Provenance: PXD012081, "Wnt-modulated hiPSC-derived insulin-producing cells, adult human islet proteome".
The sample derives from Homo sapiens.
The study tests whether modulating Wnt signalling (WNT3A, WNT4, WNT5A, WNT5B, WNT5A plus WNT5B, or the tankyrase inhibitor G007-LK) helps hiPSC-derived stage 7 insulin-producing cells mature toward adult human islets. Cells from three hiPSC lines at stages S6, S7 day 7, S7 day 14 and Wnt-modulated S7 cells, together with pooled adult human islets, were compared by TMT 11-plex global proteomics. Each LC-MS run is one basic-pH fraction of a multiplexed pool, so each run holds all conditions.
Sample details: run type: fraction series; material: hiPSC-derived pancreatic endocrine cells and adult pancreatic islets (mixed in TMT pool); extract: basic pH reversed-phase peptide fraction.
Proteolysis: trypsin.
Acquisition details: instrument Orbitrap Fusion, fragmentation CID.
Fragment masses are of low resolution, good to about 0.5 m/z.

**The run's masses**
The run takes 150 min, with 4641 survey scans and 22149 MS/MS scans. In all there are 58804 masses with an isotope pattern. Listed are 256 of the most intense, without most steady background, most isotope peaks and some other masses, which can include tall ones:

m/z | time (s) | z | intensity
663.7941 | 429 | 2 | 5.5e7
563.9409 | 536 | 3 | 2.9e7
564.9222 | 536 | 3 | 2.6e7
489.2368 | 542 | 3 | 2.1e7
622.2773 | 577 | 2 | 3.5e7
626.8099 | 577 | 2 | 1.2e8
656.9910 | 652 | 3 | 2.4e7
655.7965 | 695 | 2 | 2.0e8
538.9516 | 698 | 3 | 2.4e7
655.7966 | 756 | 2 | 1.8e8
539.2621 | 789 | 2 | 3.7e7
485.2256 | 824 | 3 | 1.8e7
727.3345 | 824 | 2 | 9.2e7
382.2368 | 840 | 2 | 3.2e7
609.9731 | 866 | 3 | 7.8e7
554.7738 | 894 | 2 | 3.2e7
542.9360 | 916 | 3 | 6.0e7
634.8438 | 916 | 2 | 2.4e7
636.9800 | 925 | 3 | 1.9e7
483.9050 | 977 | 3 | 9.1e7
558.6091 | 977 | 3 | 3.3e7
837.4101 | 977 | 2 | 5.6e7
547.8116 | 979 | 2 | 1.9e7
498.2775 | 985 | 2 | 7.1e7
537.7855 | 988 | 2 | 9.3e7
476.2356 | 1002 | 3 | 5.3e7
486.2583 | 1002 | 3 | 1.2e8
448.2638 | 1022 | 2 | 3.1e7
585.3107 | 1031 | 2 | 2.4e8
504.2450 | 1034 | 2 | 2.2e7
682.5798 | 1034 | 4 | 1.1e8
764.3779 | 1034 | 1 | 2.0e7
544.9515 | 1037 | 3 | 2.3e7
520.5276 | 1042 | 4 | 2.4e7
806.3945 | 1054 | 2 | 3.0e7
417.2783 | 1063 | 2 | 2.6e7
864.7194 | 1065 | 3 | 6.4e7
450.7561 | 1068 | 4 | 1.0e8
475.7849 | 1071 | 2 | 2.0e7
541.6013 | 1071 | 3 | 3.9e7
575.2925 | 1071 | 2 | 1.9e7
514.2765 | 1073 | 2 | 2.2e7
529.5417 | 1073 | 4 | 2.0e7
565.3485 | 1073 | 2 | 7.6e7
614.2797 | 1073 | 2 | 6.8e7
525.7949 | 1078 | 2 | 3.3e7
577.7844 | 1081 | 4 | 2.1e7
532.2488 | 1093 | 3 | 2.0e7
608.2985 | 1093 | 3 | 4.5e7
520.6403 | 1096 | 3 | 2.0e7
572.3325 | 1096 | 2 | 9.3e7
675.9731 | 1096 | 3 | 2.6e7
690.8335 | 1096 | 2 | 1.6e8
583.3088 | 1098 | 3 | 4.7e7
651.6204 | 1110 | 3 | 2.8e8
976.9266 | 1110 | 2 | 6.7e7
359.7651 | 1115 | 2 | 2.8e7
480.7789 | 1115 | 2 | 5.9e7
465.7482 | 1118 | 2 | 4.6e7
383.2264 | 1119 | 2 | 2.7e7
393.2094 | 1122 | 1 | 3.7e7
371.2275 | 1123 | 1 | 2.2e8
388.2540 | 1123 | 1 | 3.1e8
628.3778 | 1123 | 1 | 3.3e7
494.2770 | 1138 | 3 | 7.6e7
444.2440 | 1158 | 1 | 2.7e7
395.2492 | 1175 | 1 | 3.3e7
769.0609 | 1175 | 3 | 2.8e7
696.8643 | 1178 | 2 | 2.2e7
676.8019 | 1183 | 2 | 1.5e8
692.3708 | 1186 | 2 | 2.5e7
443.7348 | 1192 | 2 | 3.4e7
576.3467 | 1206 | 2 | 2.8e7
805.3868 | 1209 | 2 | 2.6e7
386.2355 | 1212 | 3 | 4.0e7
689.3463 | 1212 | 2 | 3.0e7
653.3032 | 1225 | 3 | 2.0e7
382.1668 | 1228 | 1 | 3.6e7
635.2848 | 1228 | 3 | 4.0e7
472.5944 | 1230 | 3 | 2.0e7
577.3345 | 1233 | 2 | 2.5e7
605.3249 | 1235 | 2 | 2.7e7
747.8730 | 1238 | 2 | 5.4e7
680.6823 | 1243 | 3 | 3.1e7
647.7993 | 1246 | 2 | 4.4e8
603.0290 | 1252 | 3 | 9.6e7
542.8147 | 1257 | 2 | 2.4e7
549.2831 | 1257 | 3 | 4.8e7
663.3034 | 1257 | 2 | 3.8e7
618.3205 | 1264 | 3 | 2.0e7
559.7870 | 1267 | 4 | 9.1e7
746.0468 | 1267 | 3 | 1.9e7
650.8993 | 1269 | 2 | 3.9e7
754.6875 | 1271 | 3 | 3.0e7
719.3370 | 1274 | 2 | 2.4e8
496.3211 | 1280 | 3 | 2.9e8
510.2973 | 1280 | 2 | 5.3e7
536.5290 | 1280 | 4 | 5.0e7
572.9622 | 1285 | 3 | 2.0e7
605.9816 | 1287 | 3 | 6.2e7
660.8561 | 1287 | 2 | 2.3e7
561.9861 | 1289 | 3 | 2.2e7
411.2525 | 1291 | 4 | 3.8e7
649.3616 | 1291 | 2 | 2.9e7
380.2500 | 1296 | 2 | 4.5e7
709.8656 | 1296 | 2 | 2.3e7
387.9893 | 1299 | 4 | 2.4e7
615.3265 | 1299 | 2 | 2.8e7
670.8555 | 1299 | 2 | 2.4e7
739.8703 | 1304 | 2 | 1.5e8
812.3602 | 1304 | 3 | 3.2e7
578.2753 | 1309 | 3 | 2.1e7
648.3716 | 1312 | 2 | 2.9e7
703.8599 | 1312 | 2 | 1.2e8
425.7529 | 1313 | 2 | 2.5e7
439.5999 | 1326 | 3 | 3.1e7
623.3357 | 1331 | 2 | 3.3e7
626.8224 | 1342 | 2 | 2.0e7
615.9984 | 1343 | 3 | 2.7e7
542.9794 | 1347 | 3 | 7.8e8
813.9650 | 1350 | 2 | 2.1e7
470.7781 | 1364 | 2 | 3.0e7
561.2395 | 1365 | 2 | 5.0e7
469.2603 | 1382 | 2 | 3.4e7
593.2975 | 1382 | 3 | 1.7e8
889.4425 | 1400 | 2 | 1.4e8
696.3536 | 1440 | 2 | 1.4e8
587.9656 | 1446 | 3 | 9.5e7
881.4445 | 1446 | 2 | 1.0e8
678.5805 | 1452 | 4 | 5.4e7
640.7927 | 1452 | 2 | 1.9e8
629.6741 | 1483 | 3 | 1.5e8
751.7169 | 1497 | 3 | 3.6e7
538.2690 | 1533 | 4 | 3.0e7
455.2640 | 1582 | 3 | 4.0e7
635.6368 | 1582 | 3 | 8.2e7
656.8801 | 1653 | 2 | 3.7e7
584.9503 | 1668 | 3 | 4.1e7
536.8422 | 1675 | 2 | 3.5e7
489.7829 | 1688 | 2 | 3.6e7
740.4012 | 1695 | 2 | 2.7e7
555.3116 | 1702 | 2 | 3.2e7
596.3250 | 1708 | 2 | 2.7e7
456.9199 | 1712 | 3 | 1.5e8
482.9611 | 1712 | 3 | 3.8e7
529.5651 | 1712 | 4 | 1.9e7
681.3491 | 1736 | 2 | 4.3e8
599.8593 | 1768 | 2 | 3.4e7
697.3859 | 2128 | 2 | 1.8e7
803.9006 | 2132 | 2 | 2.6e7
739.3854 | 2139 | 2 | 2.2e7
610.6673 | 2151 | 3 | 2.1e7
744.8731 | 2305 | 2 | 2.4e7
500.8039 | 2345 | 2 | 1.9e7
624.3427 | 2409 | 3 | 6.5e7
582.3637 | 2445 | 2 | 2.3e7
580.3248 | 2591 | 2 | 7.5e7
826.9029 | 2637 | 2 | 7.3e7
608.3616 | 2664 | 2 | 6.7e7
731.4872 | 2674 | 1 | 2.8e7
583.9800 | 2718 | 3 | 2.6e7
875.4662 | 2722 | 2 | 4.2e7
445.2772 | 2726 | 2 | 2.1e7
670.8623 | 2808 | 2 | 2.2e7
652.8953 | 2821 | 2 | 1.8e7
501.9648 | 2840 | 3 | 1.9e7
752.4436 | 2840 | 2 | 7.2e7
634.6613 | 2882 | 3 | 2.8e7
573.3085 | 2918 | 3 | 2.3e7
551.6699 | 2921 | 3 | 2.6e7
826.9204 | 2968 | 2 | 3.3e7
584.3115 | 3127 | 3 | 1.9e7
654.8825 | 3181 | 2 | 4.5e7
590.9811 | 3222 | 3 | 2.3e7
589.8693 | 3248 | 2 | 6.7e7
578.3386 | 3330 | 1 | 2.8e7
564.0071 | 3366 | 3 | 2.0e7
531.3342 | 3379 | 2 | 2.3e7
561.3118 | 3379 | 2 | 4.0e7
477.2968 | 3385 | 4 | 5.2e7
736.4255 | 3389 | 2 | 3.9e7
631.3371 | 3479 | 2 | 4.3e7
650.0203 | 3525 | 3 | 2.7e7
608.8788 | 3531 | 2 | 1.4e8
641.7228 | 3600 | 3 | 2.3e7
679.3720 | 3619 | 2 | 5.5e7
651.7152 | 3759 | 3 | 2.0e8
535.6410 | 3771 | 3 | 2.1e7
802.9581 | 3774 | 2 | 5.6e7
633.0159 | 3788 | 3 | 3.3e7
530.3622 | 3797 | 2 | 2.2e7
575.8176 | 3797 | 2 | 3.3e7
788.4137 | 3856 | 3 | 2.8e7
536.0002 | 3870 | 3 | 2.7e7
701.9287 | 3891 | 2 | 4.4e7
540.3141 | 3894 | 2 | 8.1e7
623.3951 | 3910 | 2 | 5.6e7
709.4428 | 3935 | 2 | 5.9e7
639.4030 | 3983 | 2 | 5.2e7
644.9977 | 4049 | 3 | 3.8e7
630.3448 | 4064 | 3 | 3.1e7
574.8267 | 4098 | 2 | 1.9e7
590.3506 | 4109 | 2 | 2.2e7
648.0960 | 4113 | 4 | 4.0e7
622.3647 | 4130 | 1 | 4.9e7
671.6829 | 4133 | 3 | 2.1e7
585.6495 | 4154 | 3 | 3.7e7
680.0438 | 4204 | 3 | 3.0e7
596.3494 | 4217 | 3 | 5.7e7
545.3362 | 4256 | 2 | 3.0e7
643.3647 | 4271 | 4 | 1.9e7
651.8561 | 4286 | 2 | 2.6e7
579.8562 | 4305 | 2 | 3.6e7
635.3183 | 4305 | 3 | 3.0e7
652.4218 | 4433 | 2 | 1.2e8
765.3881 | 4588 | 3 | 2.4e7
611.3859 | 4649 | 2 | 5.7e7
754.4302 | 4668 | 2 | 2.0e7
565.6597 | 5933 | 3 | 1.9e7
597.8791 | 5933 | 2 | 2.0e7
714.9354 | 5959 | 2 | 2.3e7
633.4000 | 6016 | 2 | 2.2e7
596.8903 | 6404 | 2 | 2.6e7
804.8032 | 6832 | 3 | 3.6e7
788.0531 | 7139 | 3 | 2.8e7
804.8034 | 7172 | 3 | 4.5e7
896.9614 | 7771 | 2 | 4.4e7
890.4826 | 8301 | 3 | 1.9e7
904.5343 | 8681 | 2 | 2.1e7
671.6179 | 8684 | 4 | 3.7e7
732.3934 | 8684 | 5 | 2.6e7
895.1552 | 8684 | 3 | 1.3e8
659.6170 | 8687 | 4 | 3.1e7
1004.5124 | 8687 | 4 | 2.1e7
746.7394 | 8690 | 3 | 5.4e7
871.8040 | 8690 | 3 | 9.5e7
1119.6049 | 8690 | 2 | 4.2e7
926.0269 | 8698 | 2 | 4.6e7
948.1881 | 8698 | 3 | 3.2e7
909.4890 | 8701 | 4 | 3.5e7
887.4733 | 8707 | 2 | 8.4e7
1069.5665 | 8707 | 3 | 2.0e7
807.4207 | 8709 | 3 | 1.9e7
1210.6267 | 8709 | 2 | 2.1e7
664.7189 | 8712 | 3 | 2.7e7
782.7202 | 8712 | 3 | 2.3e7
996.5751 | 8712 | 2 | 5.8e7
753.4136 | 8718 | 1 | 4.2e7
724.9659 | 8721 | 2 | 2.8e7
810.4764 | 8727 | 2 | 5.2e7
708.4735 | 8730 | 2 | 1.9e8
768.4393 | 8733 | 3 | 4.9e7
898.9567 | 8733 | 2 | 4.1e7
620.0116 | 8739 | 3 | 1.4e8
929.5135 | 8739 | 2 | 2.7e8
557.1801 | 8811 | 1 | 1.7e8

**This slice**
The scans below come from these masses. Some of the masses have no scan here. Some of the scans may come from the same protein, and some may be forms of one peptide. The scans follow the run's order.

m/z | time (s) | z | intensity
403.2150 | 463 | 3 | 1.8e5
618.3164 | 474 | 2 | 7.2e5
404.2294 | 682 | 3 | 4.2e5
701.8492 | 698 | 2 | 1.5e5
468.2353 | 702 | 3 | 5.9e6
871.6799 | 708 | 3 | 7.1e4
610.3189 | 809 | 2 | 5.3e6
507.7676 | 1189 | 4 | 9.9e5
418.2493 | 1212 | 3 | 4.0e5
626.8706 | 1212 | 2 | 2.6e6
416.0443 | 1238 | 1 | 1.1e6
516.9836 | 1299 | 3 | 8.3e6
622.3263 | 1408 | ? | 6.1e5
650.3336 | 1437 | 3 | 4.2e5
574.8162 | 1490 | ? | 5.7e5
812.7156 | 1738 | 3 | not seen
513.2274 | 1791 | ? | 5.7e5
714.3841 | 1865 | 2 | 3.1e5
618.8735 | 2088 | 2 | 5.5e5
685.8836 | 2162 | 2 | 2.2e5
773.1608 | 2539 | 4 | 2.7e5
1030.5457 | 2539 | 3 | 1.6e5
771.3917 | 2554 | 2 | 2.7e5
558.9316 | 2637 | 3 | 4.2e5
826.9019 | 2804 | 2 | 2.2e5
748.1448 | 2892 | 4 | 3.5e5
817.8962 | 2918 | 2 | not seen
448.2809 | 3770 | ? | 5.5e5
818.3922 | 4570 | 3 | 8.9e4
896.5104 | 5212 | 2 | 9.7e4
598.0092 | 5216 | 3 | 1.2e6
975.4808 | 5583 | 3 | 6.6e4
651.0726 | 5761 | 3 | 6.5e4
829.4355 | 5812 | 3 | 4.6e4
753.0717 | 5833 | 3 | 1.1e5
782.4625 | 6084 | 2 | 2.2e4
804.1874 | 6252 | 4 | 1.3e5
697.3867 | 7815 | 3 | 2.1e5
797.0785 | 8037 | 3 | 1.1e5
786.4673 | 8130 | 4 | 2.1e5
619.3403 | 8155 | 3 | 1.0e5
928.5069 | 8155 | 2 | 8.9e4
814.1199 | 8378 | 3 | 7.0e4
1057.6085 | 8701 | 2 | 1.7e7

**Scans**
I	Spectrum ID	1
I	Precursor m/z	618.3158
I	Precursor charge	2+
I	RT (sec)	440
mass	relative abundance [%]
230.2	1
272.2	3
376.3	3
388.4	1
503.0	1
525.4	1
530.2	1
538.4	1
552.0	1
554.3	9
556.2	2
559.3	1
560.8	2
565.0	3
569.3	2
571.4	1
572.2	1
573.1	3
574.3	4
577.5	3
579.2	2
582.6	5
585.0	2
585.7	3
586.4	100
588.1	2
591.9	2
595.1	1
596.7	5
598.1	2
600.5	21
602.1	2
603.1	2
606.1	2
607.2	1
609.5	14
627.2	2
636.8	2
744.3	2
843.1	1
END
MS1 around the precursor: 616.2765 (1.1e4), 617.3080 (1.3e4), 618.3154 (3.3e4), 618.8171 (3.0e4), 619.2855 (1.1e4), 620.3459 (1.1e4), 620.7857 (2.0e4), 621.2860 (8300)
Putative peptide: (+229.16)-QEQEVAM(+15.99)R
Conf.: 90%
From: Laminin subunit alpha-1 (LAMA1, P25391)
Annotation: 609.5: p-18(2+), 376.3: y3-17

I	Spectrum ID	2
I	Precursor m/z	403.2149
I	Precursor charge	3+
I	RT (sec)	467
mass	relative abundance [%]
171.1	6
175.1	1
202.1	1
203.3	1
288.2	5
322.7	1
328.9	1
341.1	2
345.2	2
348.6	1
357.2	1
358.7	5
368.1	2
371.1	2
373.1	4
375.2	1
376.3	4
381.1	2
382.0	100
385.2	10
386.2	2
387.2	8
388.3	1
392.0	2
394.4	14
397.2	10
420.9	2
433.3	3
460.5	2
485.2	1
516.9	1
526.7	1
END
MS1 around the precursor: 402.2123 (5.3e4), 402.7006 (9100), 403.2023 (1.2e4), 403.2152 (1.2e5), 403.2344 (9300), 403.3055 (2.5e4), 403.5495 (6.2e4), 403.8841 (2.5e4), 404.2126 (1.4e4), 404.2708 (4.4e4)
Putative peptide: (+229.16)-LLC(+57.02)ESSNR
Conf.: 90%
From: Alsin (ALS2, Q96Q42)
Annotation: 397.2: p-18(3+), 373.1: b4(2+), 376.3: y3, 433.3: y7(2+)

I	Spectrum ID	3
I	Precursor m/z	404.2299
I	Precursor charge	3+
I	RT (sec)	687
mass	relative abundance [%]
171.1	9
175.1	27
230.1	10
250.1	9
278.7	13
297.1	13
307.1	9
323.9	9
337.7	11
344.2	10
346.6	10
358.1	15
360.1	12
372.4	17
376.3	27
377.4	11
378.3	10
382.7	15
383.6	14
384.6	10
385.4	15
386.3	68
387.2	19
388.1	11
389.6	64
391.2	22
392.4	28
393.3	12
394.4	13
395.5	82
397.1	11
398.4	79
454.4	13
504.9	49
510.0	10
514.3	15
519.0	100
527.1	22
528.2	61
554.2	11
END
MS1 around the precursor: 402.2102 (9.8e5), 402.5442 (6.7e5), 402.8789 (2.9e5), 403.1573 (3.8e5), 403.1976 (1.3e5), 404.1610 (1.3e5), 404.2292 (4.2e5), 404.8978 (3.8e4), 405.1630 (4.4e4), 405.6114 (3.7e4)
Putative peptide: (+229.16)-IRGTYSER
Conf.: 70%
From: Laminin subunit gamma-1 (LAMC1, P11047), if the peptide is right
Annotation: 519.0: b7(2+), 398.4: p-18(3+), 528.2: a3, 175.1: y1, 391.2: y3, 278.7: b3(2+), 454.4: b6(2+), 554.2: y4

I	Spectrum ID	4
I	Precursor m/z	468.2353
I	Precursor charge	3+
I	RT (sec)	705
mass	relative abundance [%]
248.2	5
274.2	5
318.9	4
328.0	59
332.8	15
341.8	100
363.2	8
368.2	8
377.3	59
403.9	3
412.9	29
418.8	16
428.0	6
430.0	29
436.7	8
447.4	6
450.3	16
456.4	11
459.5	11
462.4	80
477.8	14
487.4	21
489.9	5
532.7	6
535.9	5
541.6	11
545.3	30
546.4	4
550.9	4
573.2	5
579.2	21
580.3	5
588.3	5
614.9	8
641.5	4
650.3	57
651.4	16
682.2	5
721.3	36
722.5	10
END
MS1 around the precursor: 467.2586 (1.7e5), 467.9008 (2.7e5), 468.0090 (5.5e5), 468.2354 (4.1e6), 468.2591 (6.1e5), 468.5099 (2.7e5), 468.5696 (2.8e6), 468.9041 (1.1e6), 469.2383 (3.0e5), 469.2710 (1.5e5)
Putative peptide: (+229.16)-AEDHAAEFQR
Conf.: 99%
From: Laminin subunit alpha-1 (LAMA1, P25391)
Annotation: 341.8: b4(2+), 462.4: p-18(3+), 377.3: b5(2+), 650.3: y5, 721.3: y6, 545.3: b3, 412.9: b6(2+), 430.0: y7(2+) or b2, 579.2: y4, 487.4: y8(2+), 450.3: y3, 651.4: y5 iso1, 541.6: b8-18(2+), 614.9: b9(2+), 368.2: b5-18(2+) or y9(3+), 580.3: y4 iso1, 682.2: b4, 550.9: b8(2+), 546.4: b3 iso1

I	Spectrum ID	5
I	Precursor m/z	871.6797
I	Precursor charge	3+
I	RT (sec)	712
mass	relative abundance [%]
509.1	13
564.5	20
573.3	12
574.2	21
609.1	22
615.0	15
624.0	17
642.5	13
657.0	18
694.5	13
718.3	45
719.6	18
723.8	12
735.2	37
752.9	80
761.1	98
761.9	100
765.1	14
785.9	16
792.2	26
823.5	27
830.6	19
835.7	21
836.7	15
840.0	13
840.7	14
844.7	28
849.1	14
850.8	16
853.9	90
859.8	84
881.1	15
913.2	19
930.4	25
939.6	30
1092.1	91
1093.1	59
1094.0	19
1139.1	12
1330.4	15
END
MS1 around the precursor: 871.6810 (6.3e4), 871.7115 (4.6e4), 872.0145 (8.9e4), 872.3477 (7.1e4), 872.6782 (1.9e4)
Putative peptide: (+229.16)-C(+57.02)AC(+57.02)NGHSETC(+57.02)DPETGVC(+57.02)NC(+57.02)R
Conf.: 85%
From: Laminin subunit gamma-1 (LAMC1, P11047)
Annotation: 761.1: b11(2+), 1092.1: y9, 1093.1: y9 iso1, 718.3: y18(3+) or b4-17, 735.2: b4, 939.6: y16(2+), 792.2: b5, 609.1: y4, 624.0: b9(2+), 765.1: y6, 573.3: b8(2+)

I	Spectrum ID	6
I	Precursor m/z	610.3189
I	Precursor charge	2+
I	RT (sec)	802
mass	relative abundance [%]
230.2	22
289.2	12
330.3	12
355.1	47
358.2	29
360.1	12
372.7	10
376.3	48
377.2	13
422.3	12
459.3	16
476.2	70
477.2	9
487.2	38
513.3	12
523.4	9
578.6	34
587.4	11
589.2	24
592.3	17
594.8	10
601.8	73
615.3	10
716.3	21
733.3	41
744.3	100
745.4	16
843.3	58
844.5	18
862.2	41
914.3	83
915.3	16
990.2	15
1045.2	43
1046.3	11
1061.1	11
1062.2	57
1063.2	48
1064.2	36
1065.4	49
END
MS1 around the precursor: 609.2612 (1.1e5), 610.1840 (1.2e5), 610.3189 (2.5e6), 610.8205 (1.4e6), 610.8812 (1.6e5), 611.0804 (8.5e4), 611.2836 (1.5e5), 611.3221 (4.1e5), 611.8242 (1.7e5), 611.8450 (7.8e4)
Putative peptide: (+229.16)-QEQEVAMR
Conf.: 99%
From: Laminin subunit alpha-1 (LAMA1, P25391)
Annotation: 744.3: b4, 914.3: b6, 476.2: y4, 843.3: b5, 1045.2: b7, 862.2: y7, 733.3: y6, 487.2: b2, 358.2: b1, 716.3: y6-17 or a4, 915.3: b6 iso1, 459.3: a2 or y4-17, 745.4: b4 iso1, 360.1: y3-17, 330.3: a1, 289.2: y2-17, 1046.3: b7 iso1, 615.3: b3, 477.2: y4 iso1

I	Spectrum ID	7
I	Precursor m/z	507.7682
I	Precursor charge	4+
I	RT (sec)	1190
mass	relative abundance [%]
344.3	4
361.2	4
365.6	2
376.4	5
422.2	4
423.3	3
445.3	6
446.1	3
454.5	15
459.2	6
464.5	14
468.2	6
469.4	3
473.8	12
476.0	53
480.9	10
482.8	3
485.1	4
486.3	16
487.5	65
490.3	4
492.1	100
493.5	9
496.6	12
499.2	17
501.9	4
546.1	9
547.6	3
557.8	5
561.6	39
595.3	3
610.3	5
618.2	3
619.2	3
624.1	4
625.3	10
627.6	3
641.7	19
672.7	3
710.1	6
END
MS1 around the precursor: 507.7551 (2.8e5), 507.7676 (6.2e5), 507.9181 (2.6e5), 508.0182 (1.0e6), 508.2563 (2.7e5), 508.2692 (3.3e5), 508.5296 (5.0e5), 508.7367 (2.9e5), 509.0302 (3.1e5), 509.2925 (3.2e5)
Putative peptide: (+229.16)-EK(+229.16)EFEC(+57.02)HSM(+15.99)K(+229.16)
Conf.: 95%
From: Thyroid receptor-interacting protein 11 (TRIP11, Q15643)
Annotation: 561.6: b5(2+), 641.7: b6(2+), 454.5: y5(2+), 473.8: b7(3+), 376.4: y1, 610.3: y3

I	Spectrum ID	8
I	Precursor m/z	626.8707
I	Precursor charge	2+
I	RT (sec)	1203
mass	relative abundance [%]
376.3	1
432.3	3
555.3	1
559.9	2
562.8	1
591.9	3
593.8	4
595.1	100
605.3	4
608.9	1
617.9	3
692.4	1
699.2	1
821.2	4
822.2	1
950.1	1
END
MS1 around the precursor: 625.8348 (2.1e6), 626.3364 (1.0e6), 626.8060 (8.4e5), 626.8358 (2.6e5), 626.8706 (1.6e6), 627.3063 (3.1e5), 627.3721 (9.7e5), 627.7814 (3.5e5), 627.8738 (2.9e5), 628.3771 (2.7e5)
Putative peptide: (+229.16)-M(+15.99)LASTQK(+229.16)
Conf.: 90%
From: Laminin subunit alpha-1 (LAMA1, P25391)
Annotation: 605.3: y3, 617.9: p-18(2+), 376.3: y1

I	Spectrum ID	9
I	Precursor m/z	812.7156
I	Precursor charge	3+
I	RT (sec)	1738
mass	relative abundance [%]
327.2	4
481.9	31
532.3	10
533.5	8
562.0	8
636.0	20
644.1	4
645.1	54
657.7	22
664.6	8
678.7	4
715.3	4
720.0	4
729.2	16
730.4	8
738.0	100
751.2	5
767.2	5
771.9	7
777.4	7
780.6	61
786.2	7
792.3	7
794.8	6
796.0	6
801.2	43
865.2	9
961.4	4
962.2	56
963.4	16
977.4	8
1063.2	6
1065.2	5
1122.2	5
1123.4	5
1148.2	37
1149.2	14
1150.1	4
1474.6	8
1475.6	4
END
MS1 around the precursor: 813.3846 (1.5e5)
Putative peptide: (+229.16)-C(+57.02)SSSYYGNPQTPGGSC(+57.02)QK(+229.16)
Conf.: 90%
From: Laminin subunit alpha-1 (LAMA1, P25391)
Annotation: 738.0: b11(2+), 962.2: y7, 645.1: y10(2+), 1148.2: b8, 481.9: y7(2+), 636.0: y10-18(2+), 963.4: y7 iso1, 729.2: b11-18(2+) or b11-17(2+), 1149.2: b8 iso1, 532.3: y8(2+), 865.2: y6, 977.4: b6, 1474.6: b11, 730.4: y12(2+), 777.4: b12-18(2+), 1063.2: y8, 751.2: y4, 1475.6: b11 iso1

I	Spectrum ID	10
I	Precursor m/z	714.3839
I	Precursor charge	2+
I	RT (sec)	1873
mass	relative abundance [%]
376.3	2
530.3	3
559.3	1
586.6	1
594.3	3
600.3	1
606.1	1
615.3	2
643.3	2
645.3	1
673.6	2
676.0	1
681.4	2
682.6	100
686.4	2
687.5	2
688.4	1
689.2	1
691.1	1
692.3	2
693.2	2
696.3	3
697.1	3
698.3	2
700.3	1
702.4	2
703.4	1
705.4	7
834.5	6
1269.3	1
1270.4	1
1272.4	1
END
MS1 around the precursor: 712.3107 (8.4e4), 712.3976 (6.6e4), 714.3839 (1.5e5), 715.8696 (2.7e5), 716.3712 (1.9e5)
Putative peptide: (+229.16)-DDVNHNQK(+229.16)
Conf.: 25%
Next best: (+229.16)-EYNTPSMK(+229.16) (10%)
Another sequence also explains some of the peaks.
From: Mitogen-activated protein kinase kinase kinase 1 (MAP3K1, Q13233), if the peptide is right
Annotation, taking the likeliest candidate: 705.4: p-18(2+), 673.6: b4, 376.3: y1

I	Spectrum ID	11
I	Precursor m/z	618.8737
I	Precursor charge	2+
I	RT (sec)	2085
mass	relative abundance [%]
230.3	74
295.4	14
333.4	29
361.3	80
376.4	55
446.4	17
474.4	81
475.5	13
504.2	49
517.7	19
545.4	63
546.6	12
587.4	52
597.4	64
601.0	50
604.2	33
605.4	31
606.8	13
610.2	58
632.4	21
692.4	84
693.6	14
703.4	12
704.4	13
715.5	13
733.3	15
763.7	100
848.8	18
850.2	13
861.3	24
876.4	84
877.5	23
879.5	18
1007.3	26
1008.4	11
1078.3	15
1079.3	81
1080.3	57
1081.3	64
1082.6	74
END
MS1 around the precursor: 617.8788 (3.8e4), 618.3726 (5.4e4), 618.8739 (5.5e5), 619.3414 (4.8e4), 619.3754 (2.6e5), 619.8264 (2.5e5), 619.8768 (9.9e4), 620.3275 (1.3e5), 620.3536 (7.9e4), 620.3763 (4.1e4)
Putative peptide: (+229.16)-MLASTQK(+229.16)
Conf.: 99%
From: Laminin subunit alpha-1 (LAMA1, P25391)
Annotation: 763.7: y5, 692.4: y4, 876.4: y6, 474.4: b2, 361.3: b1, 545.4: b3, 610.2: p-18(2+), 376.4: y1, 504.2: y2, 333.4: a1, 861.3: b6, 877.5: y6 iso1, 632.4: b4, 446.4: a2, 733.3: b5, 693.6: y4 iso1, 475.5: b2 iso1, 715.5: b5-18, 546.6: b3 iso1

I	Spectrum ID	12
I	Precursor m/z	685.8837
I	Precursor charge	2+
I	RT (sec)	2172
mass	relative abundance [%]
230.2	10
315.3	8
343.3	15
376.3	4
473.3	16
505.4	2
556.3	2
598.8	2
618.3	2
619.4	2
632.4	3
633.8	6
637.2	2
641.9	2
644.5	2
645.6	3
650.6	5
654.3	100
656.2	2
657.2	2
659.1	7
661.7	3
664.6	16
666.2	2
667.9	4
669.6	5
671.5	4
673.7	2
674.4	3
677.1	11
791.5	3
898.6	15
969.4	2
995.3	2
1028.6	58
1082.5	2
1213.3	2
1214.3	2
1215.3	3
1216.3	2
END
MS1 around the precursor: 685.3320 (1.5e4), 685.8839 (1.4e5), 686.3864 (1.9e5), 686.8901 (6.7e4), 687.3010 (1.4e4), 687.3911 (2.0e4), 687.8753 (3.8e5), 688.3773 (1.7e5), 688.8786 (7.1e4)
Putative peptide: (+229.16)-IPSQQDALGGR
Conf.: 90%
From: Laminin subunit alpha-1 (LAMA1, P25391)
Annotation: 1028.6: y10, 473.3: y5, 343.3: b1, 898.6: b6, 677.1: p-18(2+), 315.3: a1

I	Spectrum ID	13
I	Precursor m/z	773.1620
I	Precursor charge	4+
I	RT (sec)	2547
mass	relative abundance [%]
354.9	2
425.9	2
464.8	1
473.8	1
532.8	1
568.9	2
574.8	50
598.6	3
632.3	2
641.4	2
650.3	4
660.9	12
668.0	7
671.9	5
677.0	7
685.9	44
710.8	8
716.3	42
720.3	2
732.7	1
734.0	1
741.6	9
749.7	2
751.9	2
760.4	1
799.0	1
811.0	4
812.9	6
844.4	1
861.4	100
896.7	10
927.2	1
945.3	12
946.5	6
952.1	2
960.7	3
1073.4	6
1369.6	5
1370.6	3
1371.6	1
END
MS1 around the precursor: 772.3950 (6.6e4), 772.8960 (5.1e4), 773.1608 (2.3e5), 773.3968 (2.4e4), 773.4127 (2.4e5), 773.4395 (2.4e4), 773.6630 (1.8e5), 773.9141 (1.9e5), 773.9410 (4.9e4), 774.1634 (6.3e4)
Putative peptide: (+229.16)-SSQQPSTPQQAPPGQPQQGTFVAHK(+229.16)
Conf.: 90%
From: Zinc finger CCCH domain-containing protein 18 (ZC3H18, Q86VM9)
Annotation: 861.4: y14(2+), 574.8: y14(3+), 945.3: b7, 896.7: y15(2+), 946.5: b7 iso1, 812.9: y13(2+), 1073.4: y18(2+), 1369.6: b11, 1370.6: b11 iso1, 960.7: y16(2+)

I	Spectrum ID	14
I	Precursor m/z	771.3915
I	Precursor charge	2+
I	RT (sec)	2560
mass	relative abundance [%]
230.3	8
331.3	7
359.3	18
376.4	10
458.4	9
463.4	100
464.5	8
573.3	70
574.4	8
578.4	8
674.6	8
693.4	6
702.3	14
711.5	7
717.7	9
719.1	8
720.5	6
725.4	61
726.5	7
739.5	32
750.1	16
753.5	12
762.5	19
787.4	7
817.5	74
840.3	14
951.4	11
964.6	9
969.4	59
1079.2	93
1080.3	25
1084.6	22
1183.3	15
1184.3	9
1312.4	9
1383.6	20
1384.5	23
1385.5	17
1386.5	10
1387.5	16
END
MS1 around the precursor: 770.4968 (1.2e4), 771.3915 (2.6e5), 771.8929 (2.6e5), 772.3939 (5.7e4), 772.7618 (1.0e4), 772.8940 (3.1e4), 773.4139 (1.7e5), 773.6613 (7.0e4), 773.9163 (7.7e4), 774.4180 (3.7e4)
Putative peptide: (+229.16)-EVDEDFDSK(+229.16)
Conf.: 99%
From: EF-hand domain-containing protein D2 (EFHD2, Q96C19)
Annotation: 463.4: y2, 1079.2: b7, 817.5: b5, 573.3: b3, 725.4: y4, 969.4: y6, 1080.3: b7 iso1, 1084.6: y7, 762.5: p-18(2+), 359.3: b1, 840.3: y5, 702.3: b4, 951.4: y6-18, 376.4: y1, 458.4: b2, 964.6: b6, 464.5: y2 iso1, 574.4: b3 iso1, 578.4: y3, 726.5: y4 iso1, 331.3: a1

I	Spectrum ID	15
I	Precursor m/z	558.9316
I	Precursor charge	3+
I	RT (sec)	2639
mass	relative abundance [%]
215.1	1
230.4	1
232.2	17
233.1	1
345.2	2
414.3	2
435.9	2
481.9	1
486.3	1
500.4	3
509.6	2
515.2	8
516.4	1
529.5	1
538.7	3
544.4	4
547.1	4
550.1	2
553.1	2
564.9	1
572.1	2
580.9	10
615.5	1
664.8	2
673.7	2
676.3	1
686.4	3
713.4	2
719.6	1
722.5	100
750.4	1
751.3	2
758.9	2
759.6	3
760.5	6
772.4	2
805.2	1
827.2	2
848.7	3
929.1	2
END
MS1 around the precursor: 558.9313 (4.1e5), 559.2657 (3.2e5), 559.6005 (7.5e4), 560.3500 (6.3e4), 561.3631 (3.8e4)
Putative peptide: no reliable match

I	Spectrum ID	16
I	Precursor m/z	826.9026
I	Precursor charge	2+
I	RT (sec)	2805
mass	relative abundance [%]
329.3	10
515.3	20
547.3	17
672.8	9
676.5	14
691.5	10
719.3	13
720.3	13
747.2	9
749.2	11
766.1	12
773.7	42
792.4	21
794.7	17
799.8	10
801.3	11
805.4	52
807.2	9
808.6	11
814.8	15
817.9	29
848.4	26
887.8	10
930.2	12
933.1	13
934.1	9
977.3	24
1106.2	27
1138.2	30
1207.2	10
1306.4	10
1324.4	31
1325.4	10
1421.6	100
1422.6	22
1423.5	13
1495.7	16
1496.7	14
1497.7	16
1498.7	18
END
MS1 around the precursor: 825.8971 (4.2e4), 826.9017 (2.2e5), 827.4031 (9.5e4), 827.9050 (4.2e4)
Putative peptide: (+229.16)-VGEGFEEETVDGR
Conf.: 99%
From: Cellular retinoic acid-binding protein 1 (CRABP1, P29762)
Annotation: 1421.6: b11, 805.4: y7, 1324.4: y12, 817.9: p-18(2+), 1106.2: b8, 848.4: b6, 977.3: b7, 1422.6: b11 iso1, 515.3: b3, 547.3: y5, 676.5: y6, 719.3: b5, 1325.4: y12 iso1, 1306.4: b10 or y12-18, 329.3: b1

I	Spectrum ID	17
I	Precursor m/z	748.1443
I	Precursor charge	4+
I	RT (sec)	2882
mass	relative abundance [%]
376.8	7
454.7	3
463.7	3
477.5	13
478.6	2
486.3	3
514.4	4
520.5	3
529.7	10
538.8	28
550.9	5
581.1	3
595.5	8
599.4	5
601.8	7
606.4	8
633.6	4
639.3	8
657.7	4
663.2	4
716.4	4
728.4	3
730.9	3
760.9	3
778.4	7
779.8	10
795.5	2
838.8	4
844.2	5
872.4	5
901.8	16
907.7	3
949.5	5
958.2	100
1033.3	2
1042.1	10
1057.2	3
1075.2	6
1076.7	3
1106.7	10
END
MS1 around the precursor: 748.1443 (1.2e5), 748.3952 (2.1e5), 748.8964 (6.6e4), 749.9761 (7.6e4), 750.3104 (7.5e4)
Putative peptide: (+229.16)-QAEVANQETK(+229.16)EDLPAEN(+0.98)GETK(+229.16)
Conf.: 95%
From: Non-histone chromosomal protein HMG-14 (HMGN1, P05114)
Annotation: 958.2: b13(2+), 538.8: y8(2+), 901.8: b12(2+), 477.5: y2, 1106.7: b16(2+), 779.8: b10(2+), 1042.1: b15(2+), 606.4: y3, 639.3: b4-18, 778.4: y5, 844.2: b11(2+), 907.7: y6, 728.4: b5, 478.6: y2 iso1

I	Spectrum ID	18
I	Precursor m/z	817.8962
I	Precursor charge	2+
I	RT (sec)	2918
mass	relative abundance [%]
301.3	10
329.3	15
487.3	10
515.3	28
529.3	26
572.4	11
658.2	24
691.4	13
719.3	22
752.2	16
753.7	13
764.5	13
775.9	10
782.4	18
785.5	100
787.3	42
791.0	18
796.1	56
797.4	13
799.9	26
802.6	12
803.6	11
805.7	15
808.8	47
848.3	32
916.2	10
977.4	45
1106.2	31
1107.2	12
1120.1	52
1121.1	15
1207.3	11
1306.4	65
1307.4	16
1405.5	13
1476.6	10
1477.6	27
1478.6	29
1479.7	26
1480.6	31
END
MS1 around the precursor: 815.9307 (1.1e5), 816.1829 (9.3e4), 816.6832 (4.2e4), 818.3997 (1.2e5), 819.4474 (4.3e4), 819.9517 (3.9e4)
Putative peptide: (+229.16)-VGEGFEEETVD(-18.01)GR
Conf.: 45%
Next best: (+229.16)-VGEGFEEET(-18.01)VDGR (35%)
Positional isomers that this scan does not fully resolve.
From: Cellular retinoic acid-binding protein 1 (CRABP1, P29762), if the peptide is right
Annotation, taking the likeliest candidate: 1306.4: y12, 1120.1: y10, 808.8: p-18(2+), 977.4: b7, 787.3: y7, 848.3: b6, 1106.2: b8, 515.3: b3, 529.3: y5, 658.2: y6, 719.3: b5, 1307.4: y12 iso1, 1121.1: y10 iso1, 691.4: a5, 1107.2: b8 iso1, 572.4: b4, 1207.3: b9, 487.3: a3, 916.2: y8, 301.3: a1

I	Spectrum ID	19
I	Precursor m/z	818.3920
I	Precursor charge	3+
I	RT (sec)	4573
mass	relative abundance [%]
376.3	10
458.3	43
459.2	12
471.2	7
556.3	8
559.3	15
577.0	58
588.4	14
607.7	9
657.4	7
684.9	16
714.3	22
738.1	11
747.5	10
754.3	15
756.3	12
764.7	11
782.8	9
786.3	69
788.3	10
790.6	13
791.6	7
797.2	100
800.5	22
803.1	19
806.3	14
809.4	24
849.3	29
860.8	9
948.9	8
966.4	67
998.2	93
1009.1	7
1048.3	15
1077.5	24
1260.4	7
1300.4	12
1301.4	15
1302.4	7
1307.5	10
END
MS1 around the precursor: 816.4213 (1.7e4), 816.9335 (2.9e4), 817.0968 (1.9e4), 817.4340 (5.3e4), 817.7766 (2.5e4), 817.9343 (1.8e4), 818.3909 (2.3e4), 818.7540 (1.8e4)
Putative peptide: (+229.16)-ESSPTSPVAETEGTIMEESSR
Conf.: 90%
From: E3 ubiquitin-protein ligase UBR2 (UBR2, Q8IWV8)
Annotation: 458.3: b7(2+), 809.4: y15-18(2+), 800.5: b6-18, 684.9: y12(2+), 1048.3: y20(2+), 738.1: y6, 607.7: b10(2+)

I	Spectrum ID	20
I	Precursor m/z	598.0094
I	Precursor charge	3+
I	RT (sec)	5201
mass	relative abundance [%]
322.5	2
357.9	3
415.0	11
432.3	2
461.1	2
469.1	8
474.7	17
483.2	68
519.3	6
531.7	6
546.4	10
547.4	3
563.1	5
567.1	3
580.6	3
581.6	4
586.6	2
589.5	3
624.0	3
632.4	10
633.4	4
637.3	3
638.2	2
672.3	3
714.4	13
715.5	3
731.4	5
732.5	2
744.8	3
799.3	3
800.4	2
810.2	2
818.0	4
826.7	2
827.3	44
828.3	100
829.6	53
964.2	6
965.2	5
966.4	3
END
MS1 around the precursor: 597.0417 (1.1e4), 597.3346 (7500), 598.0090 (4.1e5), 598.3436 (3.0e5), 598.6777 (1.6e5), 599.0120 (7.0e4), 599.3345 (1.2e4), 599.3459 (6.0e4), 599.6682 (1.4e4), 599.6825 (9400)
Putative peptide: (+229.16)-C(+57.02)GVPAIHPVLSGLSR
Conf.: 99%
From: Chymotrypsinogen B2 (CTRB2, Q6GPI1) (or a close relative)
Annotation: 828.3: y8, 483.2: y9(2+) or b7(2+), 827.3: b6, 474.7: y9-17(2+) or y9-18(2+), 714.4: b5, 415.0: y8(2+), 546.4: b3, 632.4: y6, 519.3: y5, 731.4: y7, 633.4: y6 iso1, 715.5: b5 iso1, 624.0: y12(2+), 547.4: b3 iso1, 637.3: b10(2+), 732.5: y7 iso1, 432.3: y4

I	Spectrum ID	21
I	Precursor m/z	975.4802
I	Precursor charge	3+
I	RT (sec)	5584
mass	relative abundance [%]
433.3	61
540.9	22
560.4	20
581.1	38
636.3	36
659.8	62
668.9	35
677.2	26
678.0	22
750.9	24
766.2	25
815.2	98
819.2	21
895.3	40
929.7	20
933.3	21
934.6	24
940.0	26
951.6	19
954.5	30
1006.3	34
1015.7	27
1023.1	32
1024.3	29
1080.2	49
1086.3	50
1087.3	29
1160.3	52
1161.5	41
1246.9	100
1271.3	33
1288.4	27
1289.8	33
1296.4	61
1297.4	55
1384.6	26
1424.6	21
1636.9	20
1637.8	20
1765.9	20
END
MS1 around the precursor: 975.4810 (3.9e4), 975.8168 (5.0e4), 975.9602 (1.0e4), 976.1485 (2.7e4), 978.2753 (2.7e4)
Putative peptide: (+229.16)-TQTVC(+57.02)NFTDGALVQHQEW(+31.99)DGK(+229.16)
Conf.: 90%
From: Fatty acid-binding protein 5 (FABP5, Q01469) (or a close relative)
Annotation: 1246.9: b19(2+), 815.2: y12(2+), 433.3: y2, 1296.4: b9, 1160.3: y7, 1080.2: b7 or b17(2+), 1161.5: y7 iso1, 895.3: y5, 1006.3: b16-18(2+) or y6-17, 1023.1: y6, 1015.7: b16(2+), 1288.4: y8, 677.2: b10(2+), 766.2: y4, 750.9: y10(2+), 540.9: b7(2+), 1424.6: b11, 819.2: b5, 933.3: b6, 951.6: b15(2+)

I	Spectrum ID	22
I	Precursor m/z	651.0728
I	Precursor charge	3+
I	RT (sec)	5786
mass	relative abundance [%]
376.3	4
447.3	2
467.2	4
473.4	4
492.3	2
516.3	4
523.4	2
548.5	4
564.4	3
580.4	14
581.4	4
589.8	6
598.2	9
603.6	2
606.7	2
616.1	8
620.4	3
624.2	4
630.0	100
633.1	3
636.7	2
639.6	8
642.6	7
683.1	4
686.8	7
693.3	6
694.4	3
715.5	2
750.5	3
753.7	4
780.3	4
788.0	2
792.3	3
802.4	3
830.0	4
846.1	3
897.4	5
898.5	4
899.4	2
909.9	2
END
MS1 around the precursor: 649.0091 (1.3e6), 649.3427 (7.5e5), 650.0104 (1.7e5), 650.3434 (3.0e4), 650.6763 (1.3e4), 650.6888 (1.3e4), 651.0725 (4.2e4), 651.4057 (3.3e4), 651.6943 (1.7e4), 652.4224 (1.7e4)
Putative peptide: (+229.16)-M(+15.99)K(+229.16)PNTLVLGFK(+229.16)
Conf.: 99%
From: Solute carrier family 12 member 2 (SLC12A2, P55011)
Annotation: 630.0: b7(2+), 580.4: y3 or b6(2+), 693.3: y4, 376.3: y1, 792.3: y5, 694.4: y4 iso1, 523.4: y2, 788.0: y10(2+)

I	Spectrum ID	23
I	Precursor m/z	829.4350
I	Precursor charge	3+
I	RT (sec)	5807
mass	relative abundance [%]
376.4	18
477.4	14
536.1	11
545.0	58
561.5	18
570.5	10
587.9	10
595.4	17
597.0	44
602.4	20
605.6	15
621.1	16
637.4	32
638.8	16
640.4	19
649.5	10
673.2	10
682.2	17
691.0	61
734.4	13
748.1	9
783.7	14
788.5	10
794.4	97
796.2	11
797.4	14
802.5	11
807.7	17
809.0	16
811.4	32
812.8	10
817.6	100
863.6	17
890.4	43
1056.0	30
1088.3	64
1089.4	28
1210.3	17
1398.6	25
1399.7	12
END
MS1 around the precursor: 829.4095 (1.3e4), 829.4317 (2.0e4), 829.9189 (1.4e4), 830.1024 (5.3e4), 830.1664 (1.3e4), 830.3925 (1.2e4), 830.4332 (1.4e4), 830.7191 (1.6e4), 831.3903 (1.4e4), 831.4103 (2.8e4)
Putative peptide: (+229.16)-LFFPSSSGSASTPQEEQTK(+229.16)
Conf.: 99%
From: Ubiquitin carboxyl-terminal hydrolase 19 (USP19, O94966)
Annotation: 1088.3: y7, 691.0: b12-18(2+), 545.0: y7(2+), 597.0: b10-18(2+), 890.4: b6-18, 637.4: b3, 1056.0: b18(2+), 1089.4: y7 iso1, 1398.6: b12, 640.4: b11-18(2+), 376.4: y1, 561.5: b9-18(2+), 595.4: y8(2+), 863.6: y5, 638.8: y9(2+), 605.6: y3, 477.4: y2, 734.4: y4 or b4, 1399.7: b12 iso1, 812.8: b14(2+), 570.5: b9(2+), 649.5: b11(2+)

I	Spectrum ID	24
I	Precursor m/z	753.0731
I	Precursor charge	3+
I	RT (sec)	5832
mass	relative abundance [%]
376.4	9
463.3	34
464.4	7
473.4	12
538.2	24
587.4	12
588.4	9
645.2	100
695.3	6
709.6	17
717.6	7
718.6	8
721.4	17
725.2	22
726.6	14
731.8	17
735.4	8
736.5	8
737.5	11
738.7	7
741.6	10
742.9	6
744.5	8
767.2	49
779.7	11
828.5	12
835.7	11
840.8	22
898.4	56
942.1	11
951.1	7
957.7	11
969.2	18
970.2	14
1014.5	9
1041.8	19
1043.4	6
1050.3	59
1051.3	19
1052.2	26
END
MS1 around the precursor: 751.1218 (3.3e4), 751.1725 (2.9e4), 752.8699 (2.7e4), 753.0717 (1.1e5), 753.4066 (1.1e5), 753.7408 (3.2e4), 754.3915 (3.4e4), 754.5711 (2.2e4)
Against scan 14, the neutral mass is about 715.43 Da heavier. Recurring here: that scan's y1, y2 and y4.
Putative peptide: (+229.16)-NMIK(+229.16)EVDEDFDSK(+229.16)
Conf.: 99%
From: EF-hand domain-containing protein D2 (EFHD2, Q96C19)
Annotation: 645.2: b7(2+), 898.4: b11(2+), 767.2: b9(2+), 463.3: y2, 725.2: y4, 840.8: b10(2+), 709.6: b8(2+), 473.4: b4(2+), 587.4: b6(2+), 835.7: y10(2+), 957.7: y12(2+), 376.4: y1, 464.4: y2 iso1

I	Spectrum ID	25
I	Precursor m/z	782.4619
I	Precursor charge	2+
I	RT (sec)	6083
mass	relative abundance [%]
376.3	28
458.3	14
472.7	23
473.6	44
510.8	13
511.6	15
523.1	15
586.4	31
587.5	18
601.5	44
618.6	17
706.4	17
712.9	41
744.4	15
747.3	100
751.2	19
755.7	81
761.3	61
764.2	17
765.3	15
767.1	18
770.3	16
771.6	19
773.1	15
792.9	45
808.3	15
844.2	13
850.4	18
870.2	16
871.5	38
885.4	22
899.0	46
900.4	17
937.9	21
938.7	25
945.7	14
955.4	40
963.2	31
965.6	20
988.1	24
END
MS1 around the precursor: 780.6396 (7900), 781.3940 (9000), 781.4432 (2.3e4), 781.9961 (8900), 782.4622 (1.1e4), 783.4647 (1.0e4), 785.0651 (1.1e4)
Putative peptide: (+229.16)-SELFSGLPQK(+229.16)
Conf.: 90%
From: Probable arginine--tRNA ligase, mitochondrial (RARS2, Q5T160)
Annotation: 601.5: y3, 376.3: y1, 771.6: y5, 850.4: b6, 706.4: b4, 945.7: b7-18

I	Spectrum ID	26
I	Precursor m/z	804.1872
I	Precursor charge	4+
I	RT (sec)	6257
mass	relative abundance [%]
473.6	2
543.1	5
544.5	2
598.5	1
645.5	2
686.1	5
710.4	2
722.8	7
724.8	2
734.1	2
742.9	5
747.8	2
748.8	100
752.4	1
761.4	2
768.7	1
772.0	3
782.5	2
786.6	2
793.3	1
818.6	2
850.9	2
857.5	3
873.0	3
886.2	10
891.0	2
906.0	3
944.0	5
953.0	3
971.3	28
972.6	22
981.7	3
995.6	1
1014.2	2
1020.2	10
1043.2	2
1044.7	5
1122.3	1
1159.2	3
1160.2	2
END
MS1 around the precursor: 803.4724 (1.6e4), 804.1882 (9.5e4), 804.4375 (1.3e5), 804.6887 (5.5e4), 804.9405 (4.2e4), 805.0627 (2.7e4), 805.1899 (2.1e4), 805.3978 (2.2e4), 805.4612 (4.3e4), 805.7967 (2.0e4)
Putative peptide: (+229.16)-QGETPGASSDLNRLDK(+229.16)DPIYVGGLPR
Conf.: 99%
From: Laminin subunit alpha-1 (LAMA1, P25391)
Annotation: 748.8: b17(3+), 971.3: y15(2+) or y9, 886.2: b15(2+), 722.8: y11(2+), 1044.7: b9, 772.0: b13(2+), 544.5: b3, 645.5: b4, 761.4: y7

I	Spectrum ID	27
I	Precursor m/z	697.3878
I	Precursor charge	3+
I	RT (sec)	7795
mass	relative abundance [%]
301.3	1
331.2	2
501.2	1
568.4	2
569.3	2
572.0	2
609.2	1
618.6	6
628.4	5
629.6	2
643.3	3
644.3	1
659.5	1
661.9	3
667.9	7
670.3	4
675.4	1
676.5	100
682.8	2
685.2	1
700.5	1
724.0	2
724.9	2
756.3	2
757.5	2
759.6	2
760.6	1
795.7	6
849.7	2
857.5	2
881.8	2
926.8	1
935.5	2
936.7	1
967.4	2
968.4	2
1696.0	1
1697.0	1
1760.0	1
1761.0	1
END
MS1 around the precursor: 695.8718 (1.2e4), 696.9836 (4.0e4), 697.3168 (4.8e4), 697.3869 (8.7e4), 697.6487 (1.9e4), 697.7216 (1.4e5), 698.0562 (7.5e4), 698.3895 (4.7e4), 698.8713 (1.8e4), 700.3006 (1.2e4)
Putative peptide: (+229.16)-VM(+15.99)TDLGSGPITLLTDRR
Conf.: 90%
From: Laminin subunit alpha-1 (LAMA1, P25391)
Annotation: 331.2: y2, 857.5: y7-17

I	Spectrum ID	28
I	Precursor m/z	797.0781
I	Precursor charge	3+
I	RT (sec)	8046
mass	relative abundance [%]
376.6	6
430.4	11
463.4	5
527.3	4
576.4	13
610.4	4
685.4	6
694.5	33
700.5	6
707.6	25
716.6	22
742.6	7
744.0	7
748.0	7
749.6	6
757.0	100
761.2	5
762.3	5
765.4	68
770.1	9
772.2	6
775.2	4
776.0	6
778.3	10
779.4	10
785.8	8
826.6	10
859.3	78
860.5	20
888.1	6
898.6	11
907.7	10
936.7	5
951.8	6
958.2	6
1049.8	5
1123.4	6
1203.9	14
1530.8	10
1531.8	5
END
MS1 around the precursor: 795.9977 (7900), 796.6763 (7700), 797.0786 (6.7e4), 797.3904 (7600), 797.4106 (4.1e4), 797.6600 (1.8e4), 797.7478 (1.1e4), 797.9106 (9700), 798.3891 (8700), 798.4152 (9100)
Putative peptide: (+229.16)-LLAEGIC(+57.02)DNDTVPSVSSINR
Conf.: 90%
From: Paired box protein Pax-2 (PAX2, Q02962)
Annotation: 757.0: b12-18(2+), 859.3: y8, 707.6: b11-18(2+), 716.6: b11(2+), 576.4: y5, 898.6: b15-18(2+), 430.4: y8(2+), 826.6: b6, 907.7: b15(2+), 1530.8: b12, 685.4: a5, 1531.8: b12 iso1, 527.3: b3

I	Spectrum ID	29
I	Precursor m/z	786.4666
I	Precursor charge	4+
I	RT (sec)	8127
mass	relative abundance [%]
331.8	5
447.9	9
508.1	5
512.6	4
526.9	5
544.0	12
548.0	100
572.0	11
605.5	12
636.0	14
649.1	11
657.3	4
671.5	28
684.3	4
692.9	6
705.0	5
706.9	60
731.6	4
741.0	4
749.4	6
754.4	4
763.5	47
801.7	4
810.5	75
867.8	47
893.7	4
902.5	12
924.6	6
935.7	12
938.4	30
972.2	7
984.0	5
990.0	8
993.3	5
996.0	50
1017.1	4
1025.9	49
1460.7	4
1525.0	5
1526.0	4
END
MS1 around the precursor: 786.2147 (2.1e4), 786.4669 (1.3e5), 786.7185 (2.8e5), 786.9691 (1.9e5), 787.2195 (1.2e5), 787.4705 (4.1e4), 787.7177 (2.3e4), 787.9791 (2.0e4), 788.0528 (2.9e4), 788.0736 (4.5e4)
Putative peptide: no reliable match

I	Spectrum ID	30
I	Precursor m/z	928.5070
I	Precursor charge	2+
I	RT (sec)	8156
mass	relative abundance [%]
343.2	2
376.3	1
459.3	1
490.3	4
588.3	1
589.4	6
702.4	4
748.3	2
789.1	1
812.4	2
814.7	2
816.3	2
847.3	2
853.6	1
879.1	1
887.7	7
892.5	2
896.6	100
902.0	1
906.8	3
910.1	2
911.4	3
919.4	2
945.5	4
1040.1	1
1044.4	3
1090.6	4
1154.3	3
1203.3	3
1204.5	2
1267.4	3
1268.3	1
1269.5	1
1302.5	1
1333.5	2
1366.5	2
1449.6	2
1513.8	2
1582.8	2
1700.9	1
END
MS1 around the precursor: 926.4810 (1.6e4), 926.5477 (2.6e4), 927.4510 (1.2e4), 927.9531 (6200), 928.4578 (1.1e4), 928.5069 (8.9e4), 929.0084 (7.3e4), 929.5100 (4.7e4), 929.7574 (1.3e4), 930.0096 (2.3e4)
Putative peptide: (+229.16)-LFVINEVC(+57.02)EM(+15.99)K(+229.16)
Conf.: 99%
From: Ribosome biogenesis protein BRX1 homolog (BRIX1, Q8TDN6)
Annotation: 589.4: b3, 945.5: b6, 702.4: b4, 490.3: b2, 1154.3: y7, 1267.4: y8, 1044.4: b7, 911.4: y5, 748.3: y10-18(2+), 1513.8: y10, 812.4: y4, 816.3: b5, 919.4: p-18(2+), 376.3: y1, 1268.3: y8 iso1

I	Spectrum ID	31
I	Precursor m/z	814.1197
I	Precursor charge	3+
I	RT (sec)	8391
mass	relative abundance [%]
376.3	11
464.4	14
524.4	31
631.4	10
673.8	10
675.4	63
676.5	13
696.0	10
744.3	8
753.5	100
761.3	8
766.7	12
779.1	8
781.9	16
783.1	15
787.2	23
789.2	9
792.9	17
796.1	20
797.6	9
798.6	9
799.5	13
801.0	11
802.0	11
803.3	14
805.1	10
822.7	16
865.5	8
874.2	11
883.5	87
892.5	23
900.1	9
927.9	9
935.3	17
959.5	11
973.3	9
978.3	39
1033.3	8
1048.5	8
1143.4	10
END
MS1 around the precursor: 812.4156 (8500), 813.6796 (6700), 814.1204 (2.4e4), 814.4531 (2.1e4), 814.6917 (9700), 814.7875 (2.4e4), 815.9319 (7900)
Putative peptide: (+229.16)-DEK(+229.16)TDTLEDLFPTTK(+229.16)
Conf.: 99%
From: X-ray repair cross-complementing protein 5 (XRCC5, P13010)
Annotation: 753.5: b9(2+), 883.5: b11(2+), 675.4: y4, 524.4: b5(2+), 822.7: y5, 676.5: y4 iso1, 376.3: y1, 801.0: b10-18(2+), 631.4: b7(2+), 696.0: b8(2+), 1033.3: b14(2+), 1048.5: y14(2+)

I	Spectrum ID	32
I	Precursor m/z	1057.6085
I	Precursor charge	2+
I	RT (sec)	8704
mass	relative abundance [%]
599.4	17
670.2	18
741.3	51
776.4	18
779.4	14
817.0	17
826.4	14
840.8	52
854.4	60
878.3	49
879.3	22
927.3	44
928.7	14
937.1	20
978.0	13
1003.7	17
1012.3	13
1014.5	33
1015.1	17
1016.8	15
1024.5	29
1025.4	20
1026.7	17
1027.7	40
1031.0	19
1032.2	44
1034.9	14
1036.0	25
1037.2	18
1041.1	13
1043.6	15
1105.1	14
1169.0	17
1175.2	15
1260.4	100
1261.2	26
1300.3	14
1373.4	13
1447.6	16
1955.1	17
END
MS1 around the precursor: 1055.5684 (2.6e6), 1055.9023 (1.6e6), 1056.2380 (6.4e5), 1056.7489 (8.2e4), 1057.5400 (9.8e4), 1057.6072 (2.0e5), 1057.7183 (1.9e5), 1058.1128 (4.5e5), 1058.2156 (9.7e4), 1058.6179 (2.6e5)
Putative peptide: (+229.16)-LQQAALPLLSNAEC(+57.02)K(+229.16)
Conf.: 90%
From: Chymotrypsinogen B2 (CTRB2, Q6GPI1) (or a close relative)
Annotation: 1260.4: y9, 854.4: b6, 741.3: b5, 1261.2: y9 iso1, 937.1: y6, 670.2: b4, 599.4: b3, 826.4: a6, 1373.4: y10

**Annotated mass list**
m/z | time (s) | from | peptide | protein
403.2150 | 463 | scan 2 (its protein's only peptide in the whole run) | (+229.16)-LLC(+57.02)ESSNR | ALS2 (rests on one peptide)
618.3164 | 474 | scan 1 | (+229.16)-QEQEVAM(+15.99)R | LAMA1
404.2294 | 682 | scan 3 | (+229.16)-IRGTYSER (uncertain) | LAMC1, if the peptide is right
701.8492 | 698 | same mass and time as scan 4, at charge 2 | (+229.16)-AEDHAAEFQR | LAMA1
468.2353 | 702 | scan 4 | (+229.16)-AEDHAAEFQR | LAMA1
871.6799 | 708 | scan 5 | (+229.16)-C(+57.02)AC(+57.02)NGHSETC(+57.02)DPETGVC(+57.02)NC(+57.02)R | LAMC1
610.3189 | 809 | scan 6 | (+229.16)-QEQEVAMR | LAMA1
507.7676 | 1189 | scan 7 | (+229.16)-EK(+229.16)EFEC(+57.02)HSM(+15.99)K(+229.16) | TRIP11
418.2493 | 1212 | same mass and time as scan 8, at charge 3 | (+229.16)-M(+15.99)LASTQK(+229.16) | LAMA1
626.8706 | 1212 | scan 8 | (+229.16)-M(+15.99)LASTQK(+229.16) | LAMA1
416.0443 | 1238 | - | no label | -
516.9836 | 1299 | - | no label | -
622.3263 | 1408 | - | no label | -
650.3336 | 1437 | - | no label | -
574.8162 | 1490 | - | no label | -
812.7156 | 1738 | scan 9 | (+229.16)-C(+57.02)SSSYYGNPQTPGGSC(+57.02)QK(+229.16) | LAMA1
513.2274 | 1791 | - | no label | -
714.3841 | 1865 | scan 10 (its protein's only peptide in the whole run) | (+229.16)-DDVNHNQK(+229.16) (only a guess) | MAP3K1, if the peptide is right (rests on one peptide)
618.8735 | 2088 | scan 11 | (+229.16)-MLASTQK(+229.16) | LAMA1
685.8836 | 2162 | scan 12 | (+229.16)-IPSQQDALGGR | LAMA1
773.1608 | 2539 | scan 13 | (+229.16)-SSQQPSTPQQAPPGQPQQGTFVAHK(+229.16) | ZC3H18
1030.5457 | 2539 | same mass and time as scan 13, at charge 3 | (+229.16)-SSQQPSTPQQAPPGQPQQGTFVAHK(+229.16) | ZC3H18
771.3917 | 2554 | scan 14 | (+229.16)-EVDEDFDSK(+229.16) | EFHD2
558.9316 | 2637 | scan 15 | no label | -
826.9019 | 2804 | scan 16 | (+229.16)-VGEGFEEETVDGR | CRABP1
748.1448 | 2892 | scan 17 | (+229.16)-QAEVANQETK(+229.16)EDLPAEN(+0.98)GETK(+229.16) | HMGN1
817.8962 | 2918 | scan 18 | (+229.16)-VGEGFEEETVD(-18.01)GR (only a guess) | CRABP1, if the peptide is right
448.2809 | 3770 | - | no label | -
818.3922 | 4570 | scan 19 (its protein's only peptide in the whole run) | (+229.16)-ESSPTSPVAETEGTIMEESSR | UBR2 (rests on one peptide)
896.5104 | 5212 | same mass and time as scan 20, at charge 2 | (+229.16)-C(+57.02)GVPAIHPVLSGLSR | CTRB2 (or a close relative)
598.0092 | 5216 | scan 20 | (+229.16)-C(+57.02)GVPAIHPVLSGLSR | CTRB2 (or a close relative)
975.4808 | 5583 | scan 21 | (+229.16)-TQTVC(+57.02)NFTDGALVQHQEW(+31.99)DGK(+229.16) | FABP5 (or a close relative)
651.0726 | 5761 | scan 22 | (+229.16)-M(+15.99)K(+229.16)PNTLVLGFK(+229.16) | SLC12A2
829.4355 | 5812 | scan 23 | (+229.16)-LFFPSSSGSASTPQEEQTK(+229.16) | USP19
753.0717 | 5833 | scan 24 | (+229.16)-NMIK(+229.16)EVDEDFDSK(+229.16) | EFHD2
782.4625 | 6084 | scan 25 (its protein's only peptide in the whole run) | (+229.16)-SELFSGLPQK(+229.16) | RARS2 (rests on one peptide)
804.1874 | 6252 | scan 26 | (+229.16)-QGETPGASSDLNRLDK(+229.16)DPIYVGGLPR | LAMA1
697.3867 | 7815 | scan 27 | (+229.16)-VM(+15.99)TDLGSGPITLLTDRR | LAMA1
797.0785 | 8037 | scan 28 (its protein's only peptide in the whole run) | (+229.16)-LLAEGIC(+57.02)DNDTVPSVSSINR | PAX2 (rests on one peptide)
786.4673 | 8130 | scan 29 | no label | -
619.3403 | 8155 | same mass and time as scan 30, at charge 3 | (+229.16)-LFVINEVC(+57.02)EM(+15.99)K(+229.16) | BRIX1
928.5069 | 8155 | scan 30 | (+229.16)-LFVINEVC(+57.02)EM(+15.99)K(+229.16) | BRIX1
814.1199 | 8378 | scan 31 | (+229.16)-DEK(+229.16)TDTLEDLFPTTK(+229.16) | XRCC5
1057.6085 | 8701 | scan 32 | (+229.16)-LQQAALPLLSNAEC(+57.02)K(+229.16) | CTRB2 (or a close relative)

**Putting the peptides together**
- Scans 1, 4, 6, 8, 9, 11, 12, 26 and 27: 7 peptides of Laminin subunit alpha-1 (LAMA1, P25391). These scans cover residues 539-549, 1283-1290, 1491-1508, 1636-1642, 1871-1880, 2365-2381 and 2416-2441 of its 3075 residues.
- Scans 14 and 24: 2 peptides of EF-hand domain-containing protein D2 (EFHD2, Q96C19). These scans cover residues 135-147 of its 240 residues.
- Scans 20 and 32: 2 peptides of Chymotrypsinogen B2 (CTRB2, Q6GPI1). These scans cover residues 19-33 and 173-187 of its 263 residues. Each could also come from a close relative.